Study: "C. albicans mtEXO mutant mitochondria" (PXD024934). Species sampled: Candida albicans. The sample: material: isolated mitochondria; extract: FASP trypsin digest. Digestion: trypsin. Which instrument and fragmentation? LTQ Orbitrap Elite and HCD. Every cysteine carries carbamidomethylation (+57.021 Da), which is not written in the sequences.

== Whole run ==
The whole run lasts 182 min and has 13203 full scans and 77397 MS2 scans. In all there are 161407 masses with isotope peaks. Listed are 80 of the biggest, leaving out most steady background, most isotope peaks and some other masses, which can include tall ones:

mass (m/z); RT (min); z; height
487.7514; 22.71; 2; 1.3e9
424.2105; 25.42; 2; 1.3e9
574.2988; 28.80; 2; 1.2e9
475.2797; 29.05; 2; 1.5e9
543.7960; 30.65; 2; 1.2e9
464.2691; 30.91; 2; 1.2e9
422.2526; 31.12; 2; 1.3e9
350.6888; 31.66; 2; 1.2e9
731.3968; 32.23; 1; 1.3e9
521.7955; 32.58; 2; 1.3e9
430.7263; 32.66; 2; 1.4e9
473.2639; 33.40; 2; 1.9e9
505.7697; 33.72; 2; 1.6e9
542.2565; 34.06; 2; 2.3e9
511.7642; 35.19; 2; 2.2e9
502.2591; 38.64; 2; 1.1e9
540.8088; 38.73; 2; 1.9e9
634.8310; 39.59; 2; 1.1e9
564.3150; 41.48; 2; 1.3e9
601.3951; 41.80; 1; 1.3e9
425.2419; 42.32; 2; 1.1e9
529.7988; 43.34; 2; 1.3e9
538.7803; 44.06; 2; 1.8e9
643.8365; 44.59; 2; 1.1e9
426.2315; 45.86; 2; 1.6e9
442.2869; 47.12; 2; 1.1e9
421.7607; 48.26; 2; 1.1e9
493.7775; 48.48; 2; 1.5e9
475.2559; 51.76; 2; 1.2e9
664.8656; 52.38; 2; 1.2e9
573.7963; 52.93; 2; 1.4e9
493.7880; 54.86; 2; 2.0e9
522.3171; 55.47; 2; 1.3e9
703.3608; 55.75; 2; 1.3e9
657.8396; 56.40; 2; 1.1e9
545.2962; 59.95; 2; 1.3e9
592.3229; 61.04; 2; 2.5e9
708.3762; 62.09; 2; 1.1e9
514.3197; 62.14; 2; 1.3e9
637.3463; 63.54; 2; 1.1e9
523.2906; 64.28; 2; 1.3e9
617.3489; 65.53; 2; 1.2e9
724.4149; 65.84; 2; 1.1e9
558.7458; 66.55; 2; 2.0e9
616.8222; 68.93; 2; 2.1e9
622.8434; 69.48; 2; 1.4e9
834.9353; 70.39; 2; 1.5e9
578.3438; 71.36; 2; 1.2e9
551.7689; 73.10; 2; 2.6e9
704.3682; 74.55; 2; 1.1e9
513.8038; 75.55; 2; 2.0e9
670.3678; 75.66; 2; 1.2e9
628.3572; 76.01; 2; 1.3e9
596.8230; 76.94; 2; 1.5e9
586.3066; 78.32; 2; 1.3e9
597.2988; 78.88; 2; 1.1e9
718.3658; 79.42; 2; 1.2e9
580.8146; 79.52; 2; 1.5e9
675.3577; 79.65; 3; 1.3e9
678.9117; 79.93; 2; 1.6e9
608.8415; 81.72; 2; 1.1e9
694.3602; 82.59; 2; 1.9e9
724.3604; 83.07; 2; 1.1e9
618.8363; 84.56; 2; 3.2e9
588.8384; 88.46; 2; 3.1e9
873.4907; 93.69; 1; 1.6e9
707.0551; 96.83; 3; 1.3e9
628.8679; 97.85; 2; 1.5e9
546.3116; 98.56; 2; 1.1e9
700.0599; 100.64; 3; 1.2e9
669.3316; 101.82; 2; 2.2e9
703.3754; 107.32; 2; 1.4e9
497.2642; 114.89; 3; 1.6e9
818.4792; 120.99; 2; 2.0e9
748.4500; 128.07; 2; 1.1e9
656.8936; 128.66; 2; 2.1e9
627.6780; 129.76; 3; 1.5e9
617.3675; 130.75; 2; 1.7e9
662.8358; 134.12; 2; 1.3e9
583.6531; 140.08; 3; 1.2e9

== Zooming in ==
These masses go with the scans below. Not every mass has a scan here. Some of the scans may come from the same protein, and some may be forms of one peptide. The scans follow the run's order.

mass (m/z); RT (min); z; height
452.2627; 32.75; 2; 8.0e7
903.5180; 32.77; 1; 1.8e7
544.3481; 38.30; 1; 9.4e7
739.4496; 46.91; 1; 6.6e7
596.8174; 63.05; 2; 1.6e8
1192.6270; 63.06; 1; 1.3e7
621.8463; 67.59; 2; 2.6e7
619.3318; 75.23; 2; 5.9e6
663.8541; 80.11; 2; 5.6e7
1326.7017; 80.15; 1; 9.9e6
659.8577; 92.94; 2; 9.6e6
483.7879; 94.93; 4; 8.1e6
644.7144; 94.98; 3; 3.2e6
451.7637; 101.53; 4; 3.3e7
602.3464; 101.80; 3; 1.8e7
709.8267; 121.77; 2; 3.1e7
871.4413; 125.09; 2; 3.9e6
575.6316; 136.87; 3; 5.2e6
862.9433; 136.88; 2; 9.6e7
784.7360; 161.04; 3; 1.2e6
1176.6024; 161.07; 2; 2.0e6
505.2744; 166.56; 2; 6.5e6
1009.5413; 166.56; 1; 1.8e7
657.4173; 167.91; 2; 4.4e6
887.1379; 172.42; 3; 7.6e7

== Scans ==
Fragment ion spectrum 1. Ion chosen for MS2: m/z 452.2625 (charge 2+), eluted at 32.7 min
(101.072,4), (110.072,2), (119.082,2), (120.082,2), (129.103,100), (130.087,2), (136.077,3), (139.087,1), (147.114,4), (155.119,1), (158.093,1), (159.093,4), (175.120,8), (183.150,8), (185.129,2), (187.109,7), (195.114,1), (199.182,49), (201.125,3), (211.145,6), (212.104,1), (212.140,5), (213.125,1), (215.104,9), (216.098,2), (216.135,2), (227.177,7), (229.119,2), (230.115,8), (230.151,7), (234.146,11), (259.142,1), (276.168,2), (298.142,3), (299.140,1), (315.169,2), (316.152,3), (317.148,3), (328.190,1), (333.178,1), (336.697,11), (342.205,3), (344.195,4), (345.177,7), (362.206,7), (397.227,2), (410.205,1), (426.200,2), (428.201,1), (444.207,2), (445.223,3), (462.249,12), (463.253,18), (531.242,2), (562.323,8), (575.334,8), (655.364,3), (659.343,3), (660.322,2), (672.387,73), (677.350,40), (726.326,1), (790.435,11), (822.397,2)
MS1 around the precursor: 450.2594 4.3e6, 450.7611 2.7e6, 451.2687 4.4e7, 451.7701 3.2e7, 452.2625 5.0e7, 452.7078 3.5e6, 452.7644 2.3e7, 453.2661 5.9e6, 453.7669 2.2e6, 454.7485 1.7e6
Putative peptide: IIDVTQSK - 0.99
From: Dolichol-phosphate mannosyltransferase subunit 1 (DPM1, A0A1D8PEA2)
Annotated peaks:
101.07: imm(Q)
129.10: y1-H2O+
130.09: y1-NH3+
147.11: y1+
199.18: a2+
216.14: y2-H2O+
227.18: b2+
234.15: y2+
298.14: int DVT-H2O
316.15: int DVT
317.15: int TQS
328.19: int IDV
342.21: b3+
344.20: y3-H2O+
345.18: y3-NH3+
362.21: y3+
463.25: y4+
562.32: y5+
659.34: y6-H2O+
660.32: y6-NH3+
677.35: y6+
790.44: y7+

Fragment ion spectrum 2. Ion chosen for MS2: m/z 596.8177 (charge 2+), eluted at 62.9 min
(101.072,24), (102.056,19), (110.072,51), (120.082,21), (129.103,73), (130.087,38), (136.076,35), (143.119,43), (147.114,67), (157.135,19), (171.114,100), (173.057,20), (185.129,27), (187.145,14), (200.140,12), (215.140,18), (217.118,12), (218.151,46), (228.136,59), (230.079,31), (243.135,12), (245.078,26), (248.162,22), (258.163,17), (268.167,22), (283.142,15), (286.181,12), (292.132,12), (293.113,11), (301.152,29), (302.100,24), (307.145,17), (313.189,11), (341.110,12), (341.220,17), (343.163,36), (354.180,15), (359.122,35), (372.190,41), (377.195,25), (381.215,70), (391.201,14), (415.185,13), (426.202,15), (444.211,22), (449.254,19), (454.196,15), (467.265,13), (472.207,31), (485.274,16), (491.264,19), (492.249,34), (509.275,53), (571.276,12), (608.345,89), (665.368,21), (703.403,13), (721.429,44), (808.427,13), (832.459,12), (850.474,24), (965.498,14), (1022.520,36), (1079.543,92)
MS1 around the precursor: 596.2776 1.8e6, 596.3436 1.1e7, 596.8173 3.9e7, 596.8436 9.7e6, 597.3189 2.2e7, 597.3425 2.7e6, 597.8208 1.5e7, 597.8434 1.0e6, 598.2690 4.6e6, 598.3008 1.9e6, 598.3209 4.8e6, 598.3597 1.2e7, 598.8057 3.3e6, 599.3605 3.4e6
Putative peptide: LGGDEIVQYAK - 0.99
From: Dolichol-phosphate mannosyltransferase subunit 1 (DPM1, A0A1D8PEA2)
Annotated peaks:
101.07: imm(Q)
102.06: imm(E)
129.10: y1-H2O+
130.09: y1-NH3+
136.08: imm(Y)
143.12: a2+
147.11: y1+
171.11: b2+
173.06: int GD
200.14: a3+
215.14: int EI-CO
218.15: y2+
228.14: b3+
230.08: int GGD
243.14: int EI
245.08: int DE
292.13: int QY
302.10: int GDE
341.22: int IVQ
343.16: b4+
359.12: int GGDE
381.22: y3+
391.20: int VQY
415.19: int GDEI
444.21: a5+
454.20: b5-H2O+
472.21: b5+
491.26: y4-H2O+
492.25: y4-NH3+
509.28: y4+
608.35: y5+
721.43: y6+
832.46: y7-H2O+
850.47: y7+
965.50: y8+
1022.52: y9+
1079.54: y10+

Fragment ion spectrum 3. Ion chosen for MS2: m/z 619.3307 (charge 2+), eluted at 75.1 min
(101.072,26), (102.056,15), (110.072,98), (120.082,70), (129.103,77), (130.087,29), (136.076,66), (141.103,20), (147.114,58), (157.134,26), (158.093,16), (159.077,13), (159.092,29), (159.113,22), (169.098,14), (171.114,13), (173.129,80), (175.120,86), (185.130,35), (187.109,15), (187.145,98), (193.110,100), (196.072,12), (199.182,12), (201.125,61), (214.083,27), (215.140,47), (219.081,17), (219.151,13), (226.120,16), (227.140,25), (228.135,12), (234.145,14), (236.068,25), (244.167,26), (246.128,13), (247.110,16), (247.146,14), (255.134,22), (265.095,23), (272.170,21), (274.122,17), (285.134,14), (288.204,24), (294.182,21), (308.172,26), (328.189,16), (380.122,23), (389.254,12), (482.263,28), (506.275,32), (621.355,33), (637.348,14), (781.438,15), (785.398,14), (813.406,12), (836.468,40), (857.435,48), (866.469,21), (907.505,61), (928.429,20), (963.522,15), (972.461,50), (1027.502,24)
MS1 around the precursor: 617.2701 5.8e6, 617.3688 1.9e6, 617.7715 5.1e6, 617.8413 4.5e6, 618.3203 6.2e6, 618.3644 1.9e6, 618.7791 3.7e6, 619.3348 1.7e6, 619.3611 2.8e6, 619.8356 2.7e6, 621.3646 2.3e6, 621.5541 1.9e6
Putative peptide: GSSVASNFVTLR - 0.90
From: Glycerophosphocholine phosphodiesterase GDE1 (GDE1, A0A1D8PNZ7)
Annotated peaks:
120.08: imm(F)
158.09: y1-NH3+
175.12: y1+
214.08: b3-H2O+
288.20: y2+
389.25: y3+
836.47: y7+
907.51: y8+

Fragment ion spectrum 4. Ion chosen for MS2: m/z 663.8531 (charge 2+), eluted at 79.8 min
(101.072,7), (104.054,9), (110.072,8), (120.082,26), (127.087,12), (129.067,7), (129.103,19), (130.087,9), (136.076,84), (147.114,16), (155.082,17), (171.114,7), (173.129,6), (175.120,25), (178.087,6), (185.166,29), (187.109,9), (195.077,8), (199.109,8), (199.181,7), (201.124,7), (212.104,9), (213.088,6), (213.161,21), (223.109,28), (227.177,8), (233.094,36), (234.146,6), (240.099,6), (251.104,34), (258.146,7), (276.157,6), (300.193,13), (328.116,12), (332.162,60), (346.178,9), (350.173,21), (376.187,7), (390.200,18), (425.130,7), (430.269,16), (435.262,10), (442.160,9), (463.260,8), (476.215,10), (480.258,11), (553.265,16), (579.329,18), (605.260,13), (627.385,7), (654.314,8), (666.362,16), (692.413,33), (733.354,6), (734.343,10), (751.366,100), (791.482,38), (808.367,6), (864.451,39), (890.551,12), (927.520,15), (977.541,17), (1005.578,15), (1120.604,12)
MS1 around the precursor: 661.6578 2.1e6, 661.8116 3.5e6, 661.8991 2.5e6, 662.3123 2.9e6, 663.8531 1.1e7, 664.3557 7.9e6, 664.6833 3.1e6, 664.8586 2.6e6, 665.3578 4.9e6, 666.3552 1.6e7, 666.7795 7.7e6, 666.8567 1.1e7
Putative peptide: YSVILPTYNEK - 0.99
From: Dolichol-phosphate mannosyltransferase subunit 1 (DPM1, A0A1D8PEA2)
Annotated peaks:
129.10: y1-H2O+
130.09: y1-NH3+
136.08: imm(Y)
147.11: y1+
171.11: int PT-CO
185.17: int VI-CO
187.11: int SV
199.11: int PT
199.18: int IL-CO
213.16: int VI
223.11: a2+
227.18: int IL
233.09: b2-H2O+
251.10: b2+
258.15: y2-H2O+
276.16: y2+
300.19: int SVI
332.16: b3-H2O+
350.17: b3+
376.19: y6++
390.20: y3+
435.26: a4+
463.26: b4+
476.22: int PTYN
553.27: y4+
605.26: int PTYNE
654.31: y5+
733.35: y6-H2O+
734.34: y6-NH3+
751.37: y6+
864.45: y7+
977.54: y8+

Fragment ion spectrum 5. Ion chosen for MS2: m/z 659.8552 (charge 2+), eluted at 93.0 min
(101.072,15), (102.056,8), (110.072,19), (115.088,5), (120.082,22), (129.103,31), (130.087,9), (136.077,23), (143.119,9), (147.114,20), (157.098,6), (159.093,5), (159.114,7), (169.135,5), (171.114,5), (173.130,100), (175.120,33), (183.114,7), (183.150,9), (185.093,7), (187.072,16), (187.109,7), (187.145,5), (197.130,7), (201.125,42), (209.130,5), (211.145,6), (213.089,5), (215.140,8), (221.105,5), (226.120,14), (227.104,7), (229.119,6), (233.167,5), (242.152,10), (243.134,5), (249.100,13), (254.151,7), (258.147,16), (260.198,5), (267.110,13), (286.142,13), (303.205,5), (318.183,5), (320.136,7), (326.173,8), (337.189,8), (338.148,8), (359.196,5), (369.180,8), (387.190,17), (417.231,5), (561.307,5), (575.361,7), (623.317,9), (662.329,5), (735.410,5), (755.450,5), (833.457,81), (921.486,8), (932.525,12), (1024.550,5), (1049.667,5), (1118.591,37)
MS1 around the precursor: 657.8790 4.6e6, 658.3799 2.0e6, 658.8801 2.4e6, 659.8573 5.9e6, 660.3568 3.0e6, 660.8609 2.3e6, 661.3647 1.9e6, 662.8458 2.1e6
Putative peptide: TVGEVPISFVDR - 0.99
From: Dolichol-phosphate mannosyltransferase subunit 1 (DPM1, A0A1D8PEA2)
Annotated peaks:
102.06: imm(E)
120.08: imm(F)
129.10: int VG-CO
157.10: int VG
169.14: int VP-CO
173.13: a2+
175.12: y1+
183.11: b2-H2O+
183.15: int PI-CO
187.07: int GE
197.13: int VP
201.13: b2+
211.15: int PI
229.12: int EV
258.15: b3+
286.14: int VGE
326.17: int EVP
359.20: a4+
369.18: b4-H2O+
387.19: b4+
417.23: y7++
623.32: y5+
833.46: y7+
932.53: y8+
1118.59: y10+

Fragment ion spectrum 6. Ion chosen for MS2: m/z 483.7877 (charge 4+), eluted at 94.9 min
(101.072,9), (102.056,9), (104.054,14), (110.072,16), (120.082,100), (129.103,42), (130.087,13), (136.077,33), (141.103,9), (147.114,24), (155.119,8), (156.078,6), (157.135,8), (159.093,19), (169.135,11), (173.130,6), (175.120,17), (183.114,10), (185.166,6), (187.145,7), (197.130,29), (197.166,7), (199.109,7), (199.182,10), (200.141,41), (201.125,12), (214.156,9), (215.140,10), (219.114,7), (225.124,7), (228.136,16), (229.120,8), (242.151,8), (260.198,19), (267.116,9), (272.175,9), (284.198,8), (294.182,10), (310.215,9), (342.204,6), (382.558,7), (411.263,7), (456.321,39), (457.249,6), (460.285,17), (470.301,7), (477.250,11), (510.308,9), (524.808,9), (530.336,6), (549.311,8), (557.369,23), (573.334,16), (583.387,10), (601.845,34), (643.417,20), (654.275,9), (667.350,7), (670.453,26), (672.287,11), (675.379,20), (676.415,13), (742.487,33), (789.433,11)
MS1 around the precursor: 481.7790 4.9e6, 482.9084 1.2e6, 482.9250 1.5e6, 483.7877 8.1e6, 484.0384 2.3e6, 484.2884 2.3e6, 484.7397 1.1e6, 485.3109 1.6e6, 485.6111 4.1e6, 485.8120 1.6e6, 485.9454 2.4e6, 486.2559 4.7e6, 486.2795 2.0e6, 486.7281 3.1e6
Putative peptide: KLIDIFGPEHIQLRPR - 0.99
From: Dolichol-phosphate mannosyltransferase subunit 1 (DPM1, A0A1D8PEA2)
Annotated peaks:
101.07: imm(Q)
102.06: imm(E)
110.07: imm(H)
120.08: imm(F)
169.14: b3-H2O++
175.12: y1+
272.18: y2+
342.20: int LID
382.56: y9+++
460.29: y7++
470.30: b4+
477.25: int PEHI
524.81: y8++
573.33: y9++
583.39: b5+
601.85: y10++
675.38: y11++
789.43: y13++

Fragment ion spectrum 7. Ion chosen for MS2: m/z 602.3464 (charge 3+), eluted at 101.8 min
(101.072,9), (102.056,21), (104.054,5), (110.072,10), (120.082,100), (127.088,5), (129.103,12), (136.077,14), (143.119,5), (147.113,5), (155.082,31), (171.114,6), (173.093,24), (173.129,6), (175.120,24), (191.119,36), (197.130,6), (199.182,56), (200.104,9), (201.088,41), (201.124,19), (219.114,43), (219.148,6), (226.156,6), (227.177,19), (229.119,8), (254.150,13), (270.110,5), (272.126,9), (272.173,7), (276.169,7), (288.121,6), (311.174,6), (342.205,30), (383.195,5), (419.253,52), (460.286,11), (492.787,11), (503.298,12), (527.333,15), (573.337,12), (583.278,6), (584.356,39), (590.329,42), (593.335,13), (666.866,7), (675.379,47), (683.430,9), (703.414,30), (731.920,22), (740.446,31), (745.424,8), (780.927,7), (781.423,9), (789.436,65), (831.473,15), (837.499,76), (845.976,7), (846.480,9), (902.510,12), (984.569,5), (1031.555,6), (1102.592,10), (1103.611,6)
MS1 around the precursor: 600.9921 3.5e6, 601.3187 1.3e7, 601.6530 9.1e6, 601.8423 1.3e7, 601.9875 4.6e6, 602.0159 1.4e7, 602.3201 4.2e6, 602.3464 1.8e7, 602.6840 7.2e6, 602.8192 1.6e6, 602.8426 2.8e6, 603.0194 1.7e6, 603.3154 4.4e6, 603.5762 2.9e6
Putative peptide: LIDIFGPEHIQLRPR at M+1 - 0.99
From: Dolichol-phosphate mannosyltransferase subunit 1 (DPM1, A0A1D8PEA2)
Annotated peaks:
101.07: imm(Q)
102.06: imm(E)
110.07: imm(H)
120.08: imm(F)
175.12: y1+
199.18: a2+
227.18: b2+
272.17: y2+
342.21: b3+
460.29: y7++
573.34: y9++
593.34: y10-NH3++
666.87: y11-NH3++
675.38: y11++
731.92: y12++
780.93: y13-NH3++
781.42: y13-NH3++ 13C
789.44: y13++
845.98: y14++
846.48: y14++ 13C

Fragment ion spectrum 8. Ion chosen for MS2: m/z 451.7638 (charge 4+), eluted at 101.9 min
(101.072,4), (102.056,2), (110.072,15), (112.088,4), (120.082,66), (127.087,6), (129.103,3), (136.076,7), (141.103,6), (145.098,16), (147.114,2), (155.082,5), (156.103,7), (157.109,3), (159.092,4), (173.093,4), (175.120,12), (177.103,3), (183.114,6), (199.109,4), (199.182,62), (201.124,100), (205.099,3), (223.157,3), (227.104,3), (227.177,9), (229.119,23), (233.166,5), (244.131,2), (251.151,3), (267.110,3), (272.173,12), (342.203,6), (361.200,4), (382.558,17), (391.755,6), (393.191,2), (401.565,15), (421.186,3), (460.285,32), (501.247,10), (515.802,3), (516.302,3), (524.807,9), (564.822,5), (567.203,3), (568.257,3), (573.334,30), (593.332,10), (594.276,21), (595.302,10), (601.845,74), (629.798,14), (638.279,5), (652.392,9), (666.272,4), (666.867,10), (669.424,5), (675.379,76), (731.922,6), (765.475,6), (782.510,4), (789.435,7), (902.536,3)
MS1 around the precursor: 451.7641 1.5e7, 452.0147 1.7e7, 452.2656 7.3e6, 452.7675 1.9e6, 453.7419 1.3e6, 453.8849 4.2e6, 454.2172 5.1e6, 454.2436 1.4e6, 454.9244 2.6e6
Relative to scan 6, the neutral mass is about 128.10 Da lighter. Recurring here: scan 6's y2+, y7++, y8++, y9++, y9+++, y10++, y11++ and y13++. Moved by the same mass: that scan's b4+ to 342.20 (b3+ here).
Putative peptide: LIDIFGPEHIQLRPR - 0.99
From: Dolichol-phosphate mannosyltransferase subunit 1 (DPM1, A0A1D8PEA2)
Annotated peaks:
101.07: imm(Q)
102.06: imm(E)
110.07: imm(H)
112.09: imm(R-NH3)
120.08: imm(F)
127.09: int GP-CO
155.08: int GP
157.11: y1-H2O+
175.12: y1+
177.10: int FG-CO
199.11: int PE-CO
199.18: a2+
201.12: int ID-CO
205.10: int FG
223.16: int HI-CO
227.10: int PE
227.18: b2+
229.12: int ID
251.15: int HI
267.11: int EH
272.17: y2+
342.20: b3+
382.56: y9+++
391.76: y6++
401.57: y10+++
421.19: int GPEH
460.29: y7++
515.80: y8-H2O++
516.30: y8-H2O++ 13C
524.81: y8++
564.82: y9-NH3++
573.33: y9++
593.33: y10-NH3++
601.85: y10++
652.39: y5-NH3+
666.87: y11-NH3++
669.42: y5+
675.38: y11++
731.92: y12++
765.48: y6-NH3+
782.51: y6+
789.44: y13++
902.54: y7-NH3+

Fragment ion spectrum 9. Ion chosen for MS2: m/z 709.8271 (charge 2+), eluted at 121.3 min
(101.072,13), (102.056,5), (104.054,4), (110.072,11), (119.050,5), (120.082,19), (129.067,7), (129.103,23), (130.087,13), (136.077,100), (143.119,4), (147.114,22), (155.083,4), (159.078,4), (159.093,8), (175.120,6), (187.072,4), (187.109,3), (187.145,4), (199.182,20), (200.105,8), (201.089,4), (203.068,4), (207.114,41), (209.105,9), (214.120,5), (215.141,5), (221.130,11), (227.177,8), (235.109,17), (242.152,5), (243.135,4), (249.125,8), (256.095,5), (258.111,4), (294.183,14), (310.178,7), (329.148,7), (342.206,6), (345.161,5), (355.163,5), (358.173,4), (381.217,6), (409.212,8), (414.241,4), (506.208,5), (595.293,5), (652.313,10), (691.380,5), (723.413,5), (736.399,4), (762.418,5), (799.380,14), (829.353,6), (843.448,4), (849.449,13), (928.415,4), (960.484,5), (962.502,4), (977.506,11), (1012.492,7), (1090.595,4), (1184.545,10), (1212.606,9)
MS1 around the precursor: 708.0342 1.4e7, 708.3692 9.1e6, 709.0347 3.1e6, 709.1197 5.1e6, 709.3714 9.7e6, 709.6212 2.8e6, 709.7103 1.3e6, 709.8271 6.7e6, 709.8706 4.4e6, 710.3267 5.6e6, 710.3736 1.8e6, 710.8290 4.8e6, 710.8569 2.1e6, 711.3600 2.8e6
Putative peptide: YAGDGGVFGWDFK - 0.99
From: Dolichol-phosphate mannosyltransferase subunit 1 (DPM1, A0A1D8PEA2)
Annotated peaks:
101.07: int AG-CO
120.08: imm(F)
129.07: int AG
129.10: y1-H2O+
130.09: y1-NH3+
136.08: imm(Y)
147.11: y1+
159.09: imm(W)
207.11: a2+
214.12: int GGV
235.11: b2+
294.18: y2+
329.15: int DGGV
409.21: y3+
506.21: int FGWD
595.29: y4+
652.31: y5+
799.38: y6+
1012.49: y9+
1184.55: y11+

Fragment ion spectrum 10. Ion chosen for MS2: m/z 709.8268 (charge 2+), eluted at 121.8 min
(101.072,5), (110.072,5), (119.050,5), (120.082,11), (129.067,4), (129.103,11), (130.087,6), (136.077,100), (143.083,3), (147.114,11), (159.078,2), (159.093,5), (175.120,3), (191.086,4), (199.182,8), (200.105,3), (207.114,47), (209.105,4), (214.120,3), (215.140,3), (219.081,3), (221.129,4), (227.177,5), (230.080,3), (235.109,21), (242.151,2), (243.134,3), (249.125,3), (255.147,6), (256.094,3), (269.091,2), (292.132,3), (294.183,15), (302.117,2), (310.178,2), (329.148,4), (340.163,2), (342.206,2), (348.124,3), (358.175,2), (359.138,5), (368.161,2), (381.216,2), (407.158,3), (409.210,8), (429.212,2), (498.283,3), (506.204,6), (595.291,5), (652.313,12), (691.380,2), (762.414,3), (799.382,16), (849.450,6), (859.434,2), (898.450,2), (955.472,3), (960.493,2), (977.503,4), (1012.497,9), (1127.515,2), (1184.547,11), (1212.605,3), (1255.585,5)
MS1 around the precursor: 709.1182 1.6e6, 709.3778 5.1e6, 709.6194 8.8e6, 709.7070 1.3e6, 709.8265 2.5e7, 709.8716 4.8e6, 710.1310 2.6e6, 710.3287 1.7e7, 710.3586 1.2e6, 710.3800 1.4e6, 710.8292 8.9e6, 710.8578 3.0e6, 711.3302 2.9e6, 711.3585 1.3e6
Same precursor as scan 9. Recurring here: that scan's y1+, y2+, y3+, y4+, y5+, y6+, y9+ and y11+.
Putative peptide: YAGDGGVFGWDFK - 0.99
From: Dolichol-phosphate mannosyltransferase subunit 1 (DPM1, A0A1D8PEA2)
Annotated peaks:
101.07: int AG-CO
120.08: imm(F)
129.07: int AG
129.10: y1-H2O+
130.09: y1-NH3+
136.08: imm(Y)
147.11: y1+
159.09: imm(W)
207.11: a2+
214.12: int GGV
230.08: int GDG
235.11: b2+
292.13: b3+
294.18: y2+
302.12: int WD
329.15: int DGGV
359.14: int GWD
407.16: b4+
409.21: y3+
506.20: int FGWD
595.29: y4+
652.31: y5+
799.38: y6+
898.45: y7+
955.47: y8+
1012.50: y9+
1127.52: y10+
1184.55: y11+
1255.59: y12+

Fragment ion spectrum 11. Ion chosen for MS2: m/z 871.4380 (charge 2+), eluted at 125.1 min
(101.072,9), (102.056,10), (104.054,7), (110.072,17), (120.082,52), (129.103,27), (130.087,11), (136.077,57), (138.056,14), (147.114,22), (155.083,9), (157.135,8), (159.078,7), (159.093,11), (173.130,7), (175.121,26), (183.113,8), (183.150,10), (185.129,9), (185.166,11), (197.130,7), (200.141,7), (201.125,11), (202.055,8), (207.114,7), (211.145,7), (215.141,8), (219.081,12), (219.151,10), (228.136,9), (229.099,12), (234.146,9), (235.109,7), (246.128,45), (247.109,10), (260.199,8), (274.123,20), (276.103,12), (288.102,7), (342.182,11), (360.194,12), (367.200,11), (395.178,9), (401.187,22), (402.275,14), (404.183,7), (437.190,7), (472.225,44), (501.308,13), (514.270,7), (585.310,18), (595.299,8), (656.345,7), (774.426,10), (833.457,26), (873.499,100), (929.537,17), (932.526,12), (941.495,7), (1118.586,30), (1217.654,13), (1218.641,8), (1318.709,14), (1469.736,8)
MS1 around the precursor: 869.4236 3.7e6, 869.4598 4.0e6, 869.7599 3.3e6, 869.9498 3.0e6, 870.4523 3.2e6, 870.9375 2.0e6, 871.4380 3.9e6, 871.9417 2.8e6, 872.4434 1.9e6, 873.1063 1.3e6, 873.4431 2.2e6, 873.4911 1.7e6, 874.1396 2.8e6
Putative peptide: AM[+15.9949]GFTVGEVPISFVDR at M+1 - 0.99
From: Dolichol-phosphate mannosyltransferase subunit 1 (DPM1, A0A1D8PEA2)
Annotated peaks:
102.06: imm(E)
104.05: imm(M)
120.08: imm(F)
155.08: b2-CH4SO+
175.12: y1+
219.08: b2+
276.10: b3+
833.46: y7+
932.53: y8+
1118.59: y10+
1217.65: y11+
1318.71: y12+

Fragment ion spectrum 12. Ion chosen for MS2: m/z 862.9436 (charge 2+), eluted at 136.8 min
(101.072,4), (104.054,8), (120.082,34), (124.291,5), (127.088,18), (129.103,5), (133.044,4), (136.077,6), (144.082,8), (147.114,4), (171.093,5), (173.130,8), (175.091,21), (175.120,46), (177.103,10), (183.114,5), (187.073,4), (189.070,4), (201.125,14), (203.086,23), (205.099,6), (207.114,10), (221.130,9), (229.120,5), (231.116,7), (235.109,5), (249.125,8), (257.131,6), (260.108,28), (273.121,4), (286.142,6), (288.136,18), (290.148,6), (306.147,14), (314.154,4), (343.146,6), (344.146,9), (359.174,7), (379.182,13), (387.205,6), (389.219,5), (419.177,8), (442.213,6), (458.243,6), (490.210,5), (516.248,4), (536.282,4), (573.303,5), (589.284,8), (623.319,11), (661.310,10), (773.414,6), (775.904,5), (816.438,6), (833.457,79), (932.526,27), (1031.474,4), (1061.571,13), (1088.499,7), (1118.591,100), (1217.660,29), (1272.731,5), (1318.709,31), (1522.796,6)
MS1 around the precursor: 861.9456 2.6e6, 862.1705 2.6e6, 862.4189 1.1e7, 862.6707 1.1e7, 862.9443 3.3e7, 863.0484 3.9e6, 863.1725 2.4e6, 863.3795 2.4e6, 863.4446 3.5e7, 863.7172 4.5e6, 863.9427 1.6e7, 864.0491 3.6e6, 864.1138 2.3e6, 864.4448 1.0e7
Compared with scan 5, this peptide measures about 406.18 Da heavier. Recurring here: scan 5's y1+, y5+, y7+, y8+ and y10+.
Putative peptide: AMGFTVGEVPISFVDR - 0.99
From: Dolichol-phosphate mannosyltransferase subunit 1 (DPM1, A0A1D8PEA2)
Annotated peaks:
104.05: imm(M)
120.08: imm(F)
173.13: int TV-CO
175.09: a2+
175.12: y1+
177.10: int GF-CO
183.11: int TV-H2O
187.07: int GE
189.07: int MG
201.13: int TV
203.09: b2+
205.10: int GF
207.11: int SF-CO
221.13: int FT-CO
229.12: int EV
231.12: int FT-H2O
235.11: int SF
249.13: int FT
260.11: b3+
273.12: y2-NH3+
286.14: int VGE
288.14: int GFT-H2O
290.15: y2+
306.15: int GFT
389.22: y3+
490.21: b5-H2O+
536.28: y4+
589.28: b6-H2O+
623.32: y5+
816.44: y7-NH3+
833.46: y7+
932.53: y8+
1061.57: y9+
1118.59: y10+
1217.66: y11+
1318.71: y12+
1522.80: y14+

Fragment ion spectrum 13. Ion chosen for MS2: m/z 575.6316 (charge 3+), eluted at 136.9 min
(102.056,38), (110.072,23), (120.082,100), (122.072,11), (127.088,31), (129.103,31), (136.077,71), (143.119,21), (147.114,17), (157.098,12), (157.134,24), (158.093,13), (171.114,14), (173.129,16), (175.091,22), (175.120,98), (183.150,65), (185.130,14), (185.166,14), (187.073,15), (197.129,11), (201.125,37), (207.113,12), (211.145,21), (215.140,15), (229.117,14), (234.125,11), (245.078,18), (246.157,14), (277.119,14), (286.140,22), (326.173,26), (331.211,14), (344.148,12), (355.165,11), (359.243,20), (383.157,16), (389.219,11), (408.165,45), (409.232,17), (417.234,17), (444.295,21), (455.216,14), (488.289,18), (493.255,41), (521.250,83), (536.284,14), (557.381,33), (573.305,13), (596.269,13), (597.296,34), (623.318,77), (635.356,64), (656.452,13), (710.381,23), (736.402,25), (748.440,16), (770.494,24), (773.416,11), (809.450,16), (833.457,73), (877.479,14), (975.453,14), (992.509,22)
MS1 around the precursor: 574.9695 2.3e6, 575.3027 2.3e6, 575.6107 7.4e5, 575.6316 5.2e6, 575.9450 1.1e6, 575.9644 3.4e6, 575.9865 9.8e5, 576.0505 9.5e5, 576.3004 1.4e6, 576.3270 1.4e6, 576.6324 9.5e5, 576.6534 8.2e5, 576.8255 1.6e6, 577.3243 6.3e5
The same neutral mass as scan 12, in a different charge state and at about the same time. The peaks in common include scan 12's y1+, y3+, y4+, y5+ and y7+.
Putative peptide: AMGFTVGEVPISFVDR - 0.90
From: Dolichol-phosphate mannosyltransferase subunit 1 (DPM1, A0A1D8PEA2)
Annotated peaks:
102.06: imm(E)
120.08: imm(F)
158.09: y1-NH3+
175.09: a2+
175.12: y1+
286.14: int VGE
326.17: int EVP
389.22: y3+
417.23: y7++
536.28: y4+
623.32: y5+
736.40: y6+
833.46: y7+

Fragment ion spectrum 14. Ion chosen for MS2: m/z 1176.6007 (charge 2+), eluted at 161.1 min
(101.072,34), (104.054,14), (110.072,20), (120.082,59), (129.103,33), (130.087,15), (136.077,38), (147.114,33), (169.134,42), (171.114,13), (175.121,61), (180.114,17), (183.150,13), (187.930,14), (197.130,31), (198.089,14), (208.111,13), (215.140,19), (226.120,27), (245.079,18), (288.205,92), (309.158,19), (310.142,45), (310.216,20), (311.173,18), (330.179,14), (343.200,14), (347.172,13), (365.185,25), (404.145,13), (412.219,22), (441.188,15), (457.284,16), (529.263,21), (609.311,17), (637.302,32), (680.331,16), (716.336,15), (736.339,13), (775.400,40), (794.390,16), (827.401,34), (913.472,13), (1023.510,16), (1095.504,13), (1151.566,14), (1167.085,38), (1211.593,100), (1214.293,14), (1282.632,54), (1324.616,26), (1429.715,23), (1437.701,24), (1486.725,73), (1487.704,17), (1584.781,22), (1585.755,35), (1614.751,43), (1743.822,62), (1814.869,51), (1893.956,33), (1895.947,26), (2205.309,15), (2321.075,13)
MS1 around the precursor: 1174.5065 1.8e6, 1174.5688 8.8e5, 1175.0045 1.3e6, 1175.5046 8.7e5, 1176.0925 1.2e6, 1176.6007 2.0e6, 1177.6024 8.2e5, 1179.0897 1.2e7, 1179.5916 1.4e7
Putative peptide: QPTMPVLFLTEAGTAPMYDIR at M+1 - 0.90
From: Glycerophosphocholine phosphodiesterase GDE1 (GDE1, A0A1D8PNZ7)
Annotated peaks:
101.07: a1+
104.05: imm(M)
120.08: imm(F)
136.08: imm(Y)
175.12: y1+
208.11: b2-H2O+
226.12: b2+
288.21: y2+
309.16: b3-H2O+
310.14: b3-NH3+
310.22: int PVL
441.19: b4-NH3+
457.28: int PVLF
637.30: b6-NH3+
794.39: y6+
1023.51: y9+
1167.09: precursor-H2O++
1324.62: y12+
1437.70: y13+
1584.78: y14+
1893.96: y17+

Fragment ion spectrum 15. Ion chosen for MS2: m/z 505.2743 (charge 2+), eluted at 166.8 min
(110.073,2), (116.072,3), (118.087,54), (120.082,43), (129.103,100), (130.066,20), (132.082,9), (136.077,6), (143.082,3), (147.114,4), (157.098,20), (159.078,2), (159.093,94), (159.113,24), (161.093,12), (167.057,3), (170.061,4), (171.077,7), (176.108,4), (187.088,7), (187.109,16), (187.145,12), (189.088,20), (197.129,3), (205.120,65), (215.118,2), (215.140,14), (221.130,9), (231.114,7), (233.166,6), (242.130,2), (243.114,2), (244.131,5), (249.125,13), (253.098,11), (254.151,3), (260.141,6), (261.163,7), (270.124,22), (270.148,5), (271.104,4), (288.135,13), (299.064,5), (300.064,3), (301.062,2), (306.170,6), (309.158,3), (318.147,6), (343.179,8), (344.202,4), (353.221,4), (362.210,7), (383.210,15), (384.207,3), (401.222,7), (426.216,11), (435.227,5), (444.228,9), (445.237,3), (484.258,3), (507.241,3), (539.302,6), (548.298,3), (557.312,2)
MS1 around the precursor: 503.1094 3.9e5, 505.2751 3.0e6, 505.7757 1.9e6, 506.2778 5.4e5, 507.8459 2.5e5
Putative peptide: GVWTLFTSV - 0.99
From: Dolichol-phosphate mannosyltransferase subunit 1 (DPM1, A0A1D8PEA2)
Annotated peaks:
118.09: y1+
120.08: imm(F)
129.10: a2+
157.10: b2+
159.09: imm(W)
161.09: int TS-CO
171.08: int TS-H2O
187.11: y2-H2O+
187.15: int TL-CO
189.09: int TS
197.13: int TL-H2O
205.12: y2+
215.14: int TL
221.13: int FT-CO
231.11: int FT-H2O
233.17: int LF-CO
249.13: int FT
260.14: int WT-CO
261.16: int LF
270.12: int WT-H2O
288.14: int WT
306.17: y3+
343.18: b3+
344.20: int TLF-H2O
362.21: int TLF
383.21: int WTL-H2O
401.22: int WTL
426.22: b4-H2O+
435.23: y4-H2O+
444.23: b4+
539.30: b5-H2O+
557.31: b5+

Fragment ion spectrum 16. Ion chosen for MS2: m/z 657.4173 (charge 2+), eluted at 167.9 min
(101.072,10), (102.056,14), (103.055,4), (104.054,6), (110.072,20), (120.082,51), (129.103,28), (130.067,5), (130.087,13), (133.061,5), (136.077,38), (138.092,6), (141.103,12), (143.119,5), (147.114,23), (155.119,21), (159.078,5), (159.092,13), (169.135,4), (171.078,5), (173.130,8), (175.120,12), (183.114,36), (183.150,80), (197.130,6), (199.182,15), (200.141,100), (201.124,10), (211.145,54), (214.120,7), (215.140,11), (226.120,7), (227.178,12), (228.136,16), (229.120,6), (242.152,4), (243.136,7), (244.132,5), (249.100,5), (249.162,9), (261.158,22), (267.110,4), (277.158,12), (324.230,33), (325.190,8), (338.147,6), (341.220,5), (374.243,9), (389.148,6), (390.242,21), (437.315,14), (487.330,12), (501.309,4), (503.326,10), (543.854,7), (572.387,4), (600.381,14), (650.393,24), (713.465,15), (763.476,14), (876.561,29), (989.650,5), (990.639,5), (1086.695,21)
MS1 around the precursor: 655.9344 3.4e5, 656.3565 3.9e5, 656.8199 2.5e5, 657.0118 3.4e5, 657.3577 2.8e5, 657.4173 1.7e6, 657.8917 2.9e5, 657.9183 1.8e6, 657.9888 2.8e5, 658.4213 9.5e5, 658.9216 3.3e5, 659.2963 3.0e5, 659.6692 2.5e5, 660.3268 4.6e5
Putative peptide: NLPILIYLLNK - 0.99
From: Dolichol-phosphate mannosyltransferase subunit 1 (DPM1, A0A1D8PEA2)
Annotated peaks:
129.10: y1-H2O+
130.09: y1-NH3+
136.08: imm(Y)
147.11: y1+
200.14: a2+
228.14: b2+
244.13: y2-NH3+
261.16: y2+
324.23: int LPI
325.19: b3+
341.22: int LLN
374.24: y3+
390.24: int LIY
437.32: int LPIL
487.33: y4+
503.33: int ILIY
543.85: y9++
600.38: int PILIY
650.39: y5+
713.47: int PILIYL
763.48: y6+
876.56: y7+
989.65: y8+
1086.70: y9+

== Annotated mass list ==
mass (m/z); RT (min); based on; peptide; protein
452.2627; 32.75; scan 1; IIDVTQSK; DPM1
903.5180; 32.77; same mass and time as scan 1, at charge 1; IIDVTQSK; DPM1
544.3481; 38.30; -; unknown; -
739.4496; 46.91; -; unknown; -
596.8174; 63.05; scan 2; LGGDEIVQYAK; DPM1
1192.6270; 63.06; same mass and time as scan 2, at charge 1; LGGDEIVQYAK; DPM1
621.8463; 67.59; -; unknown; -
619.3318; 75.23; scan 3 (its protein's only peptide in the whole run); GSSVASNFVTLR; GDE1 (rests on one peptide)
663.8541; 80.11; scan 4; YSVILPTYNEK; DPM1
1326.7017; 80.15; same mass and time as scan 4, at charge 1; YSVILPTYNEK; DPM1
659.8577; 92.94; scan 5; TVGEVPISFVDR; DPM1
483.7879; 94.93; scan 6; KLIDIFGPEHIQLRPR; DPM1
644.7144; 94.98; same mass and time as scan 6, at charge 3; KLIDIFGPEHIQLRPR; DPM1
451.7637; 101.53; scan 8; LIDIFGPEHIQLRPR; DPM1
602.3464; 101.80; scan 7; LIDIFGPEHIQLRPR at M+1; DPM1
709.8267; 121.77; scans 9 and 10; YAGDGGVFGWDFK; DPM1
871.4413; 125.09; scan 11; AM[+15.9949]GFTVGEVPISFVDR at M+1; DPM1
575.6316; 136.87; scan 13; AMGFTVGEVPISFVDR; DPM1
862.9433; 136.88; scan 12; AMGFTVGEVPISFVDR; DPM1
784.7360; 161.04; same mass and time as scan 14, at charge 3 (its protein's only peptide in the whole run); QPTMPVLFLTEAGTAPMYDIR at M+1; GDE1 (rests on one peptide)
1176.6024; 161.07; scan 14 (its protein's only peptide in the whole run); QPTMPVLFLTEAGTAPMYDIR at M+1; GDE1 (rests on one peptide)
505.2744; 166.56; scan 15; GVWTLFTSV; DPM1
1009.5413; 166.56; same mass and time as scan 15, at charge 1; GVWTLFTSV; DPM1
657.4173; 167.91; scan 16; NLPILIYLLNK; DPM1
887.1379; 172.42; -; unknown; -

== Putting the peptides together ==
- Scans 1, 2, 4, 5, 6, 7, 8, 9, 10, 11, 12, 13, 15 and 16: 10 peptides of Dolichol-phosphate mannosyltransferase subunit 1 (DPM1, A0A1D8PEA2). These scans cover residues 6-16, 18-28, 56-71, 127-139, 177-184, 198-213 and 220-239 of its 239 residues.
- Scans 3 and 14: 2 peptides of Glycerophosphocholine phosphodiesterase GDE1 (GDE1, A0A1D8PNZ7). These scans cover residues 962-973 and 1047-1067 of its 1162 residues.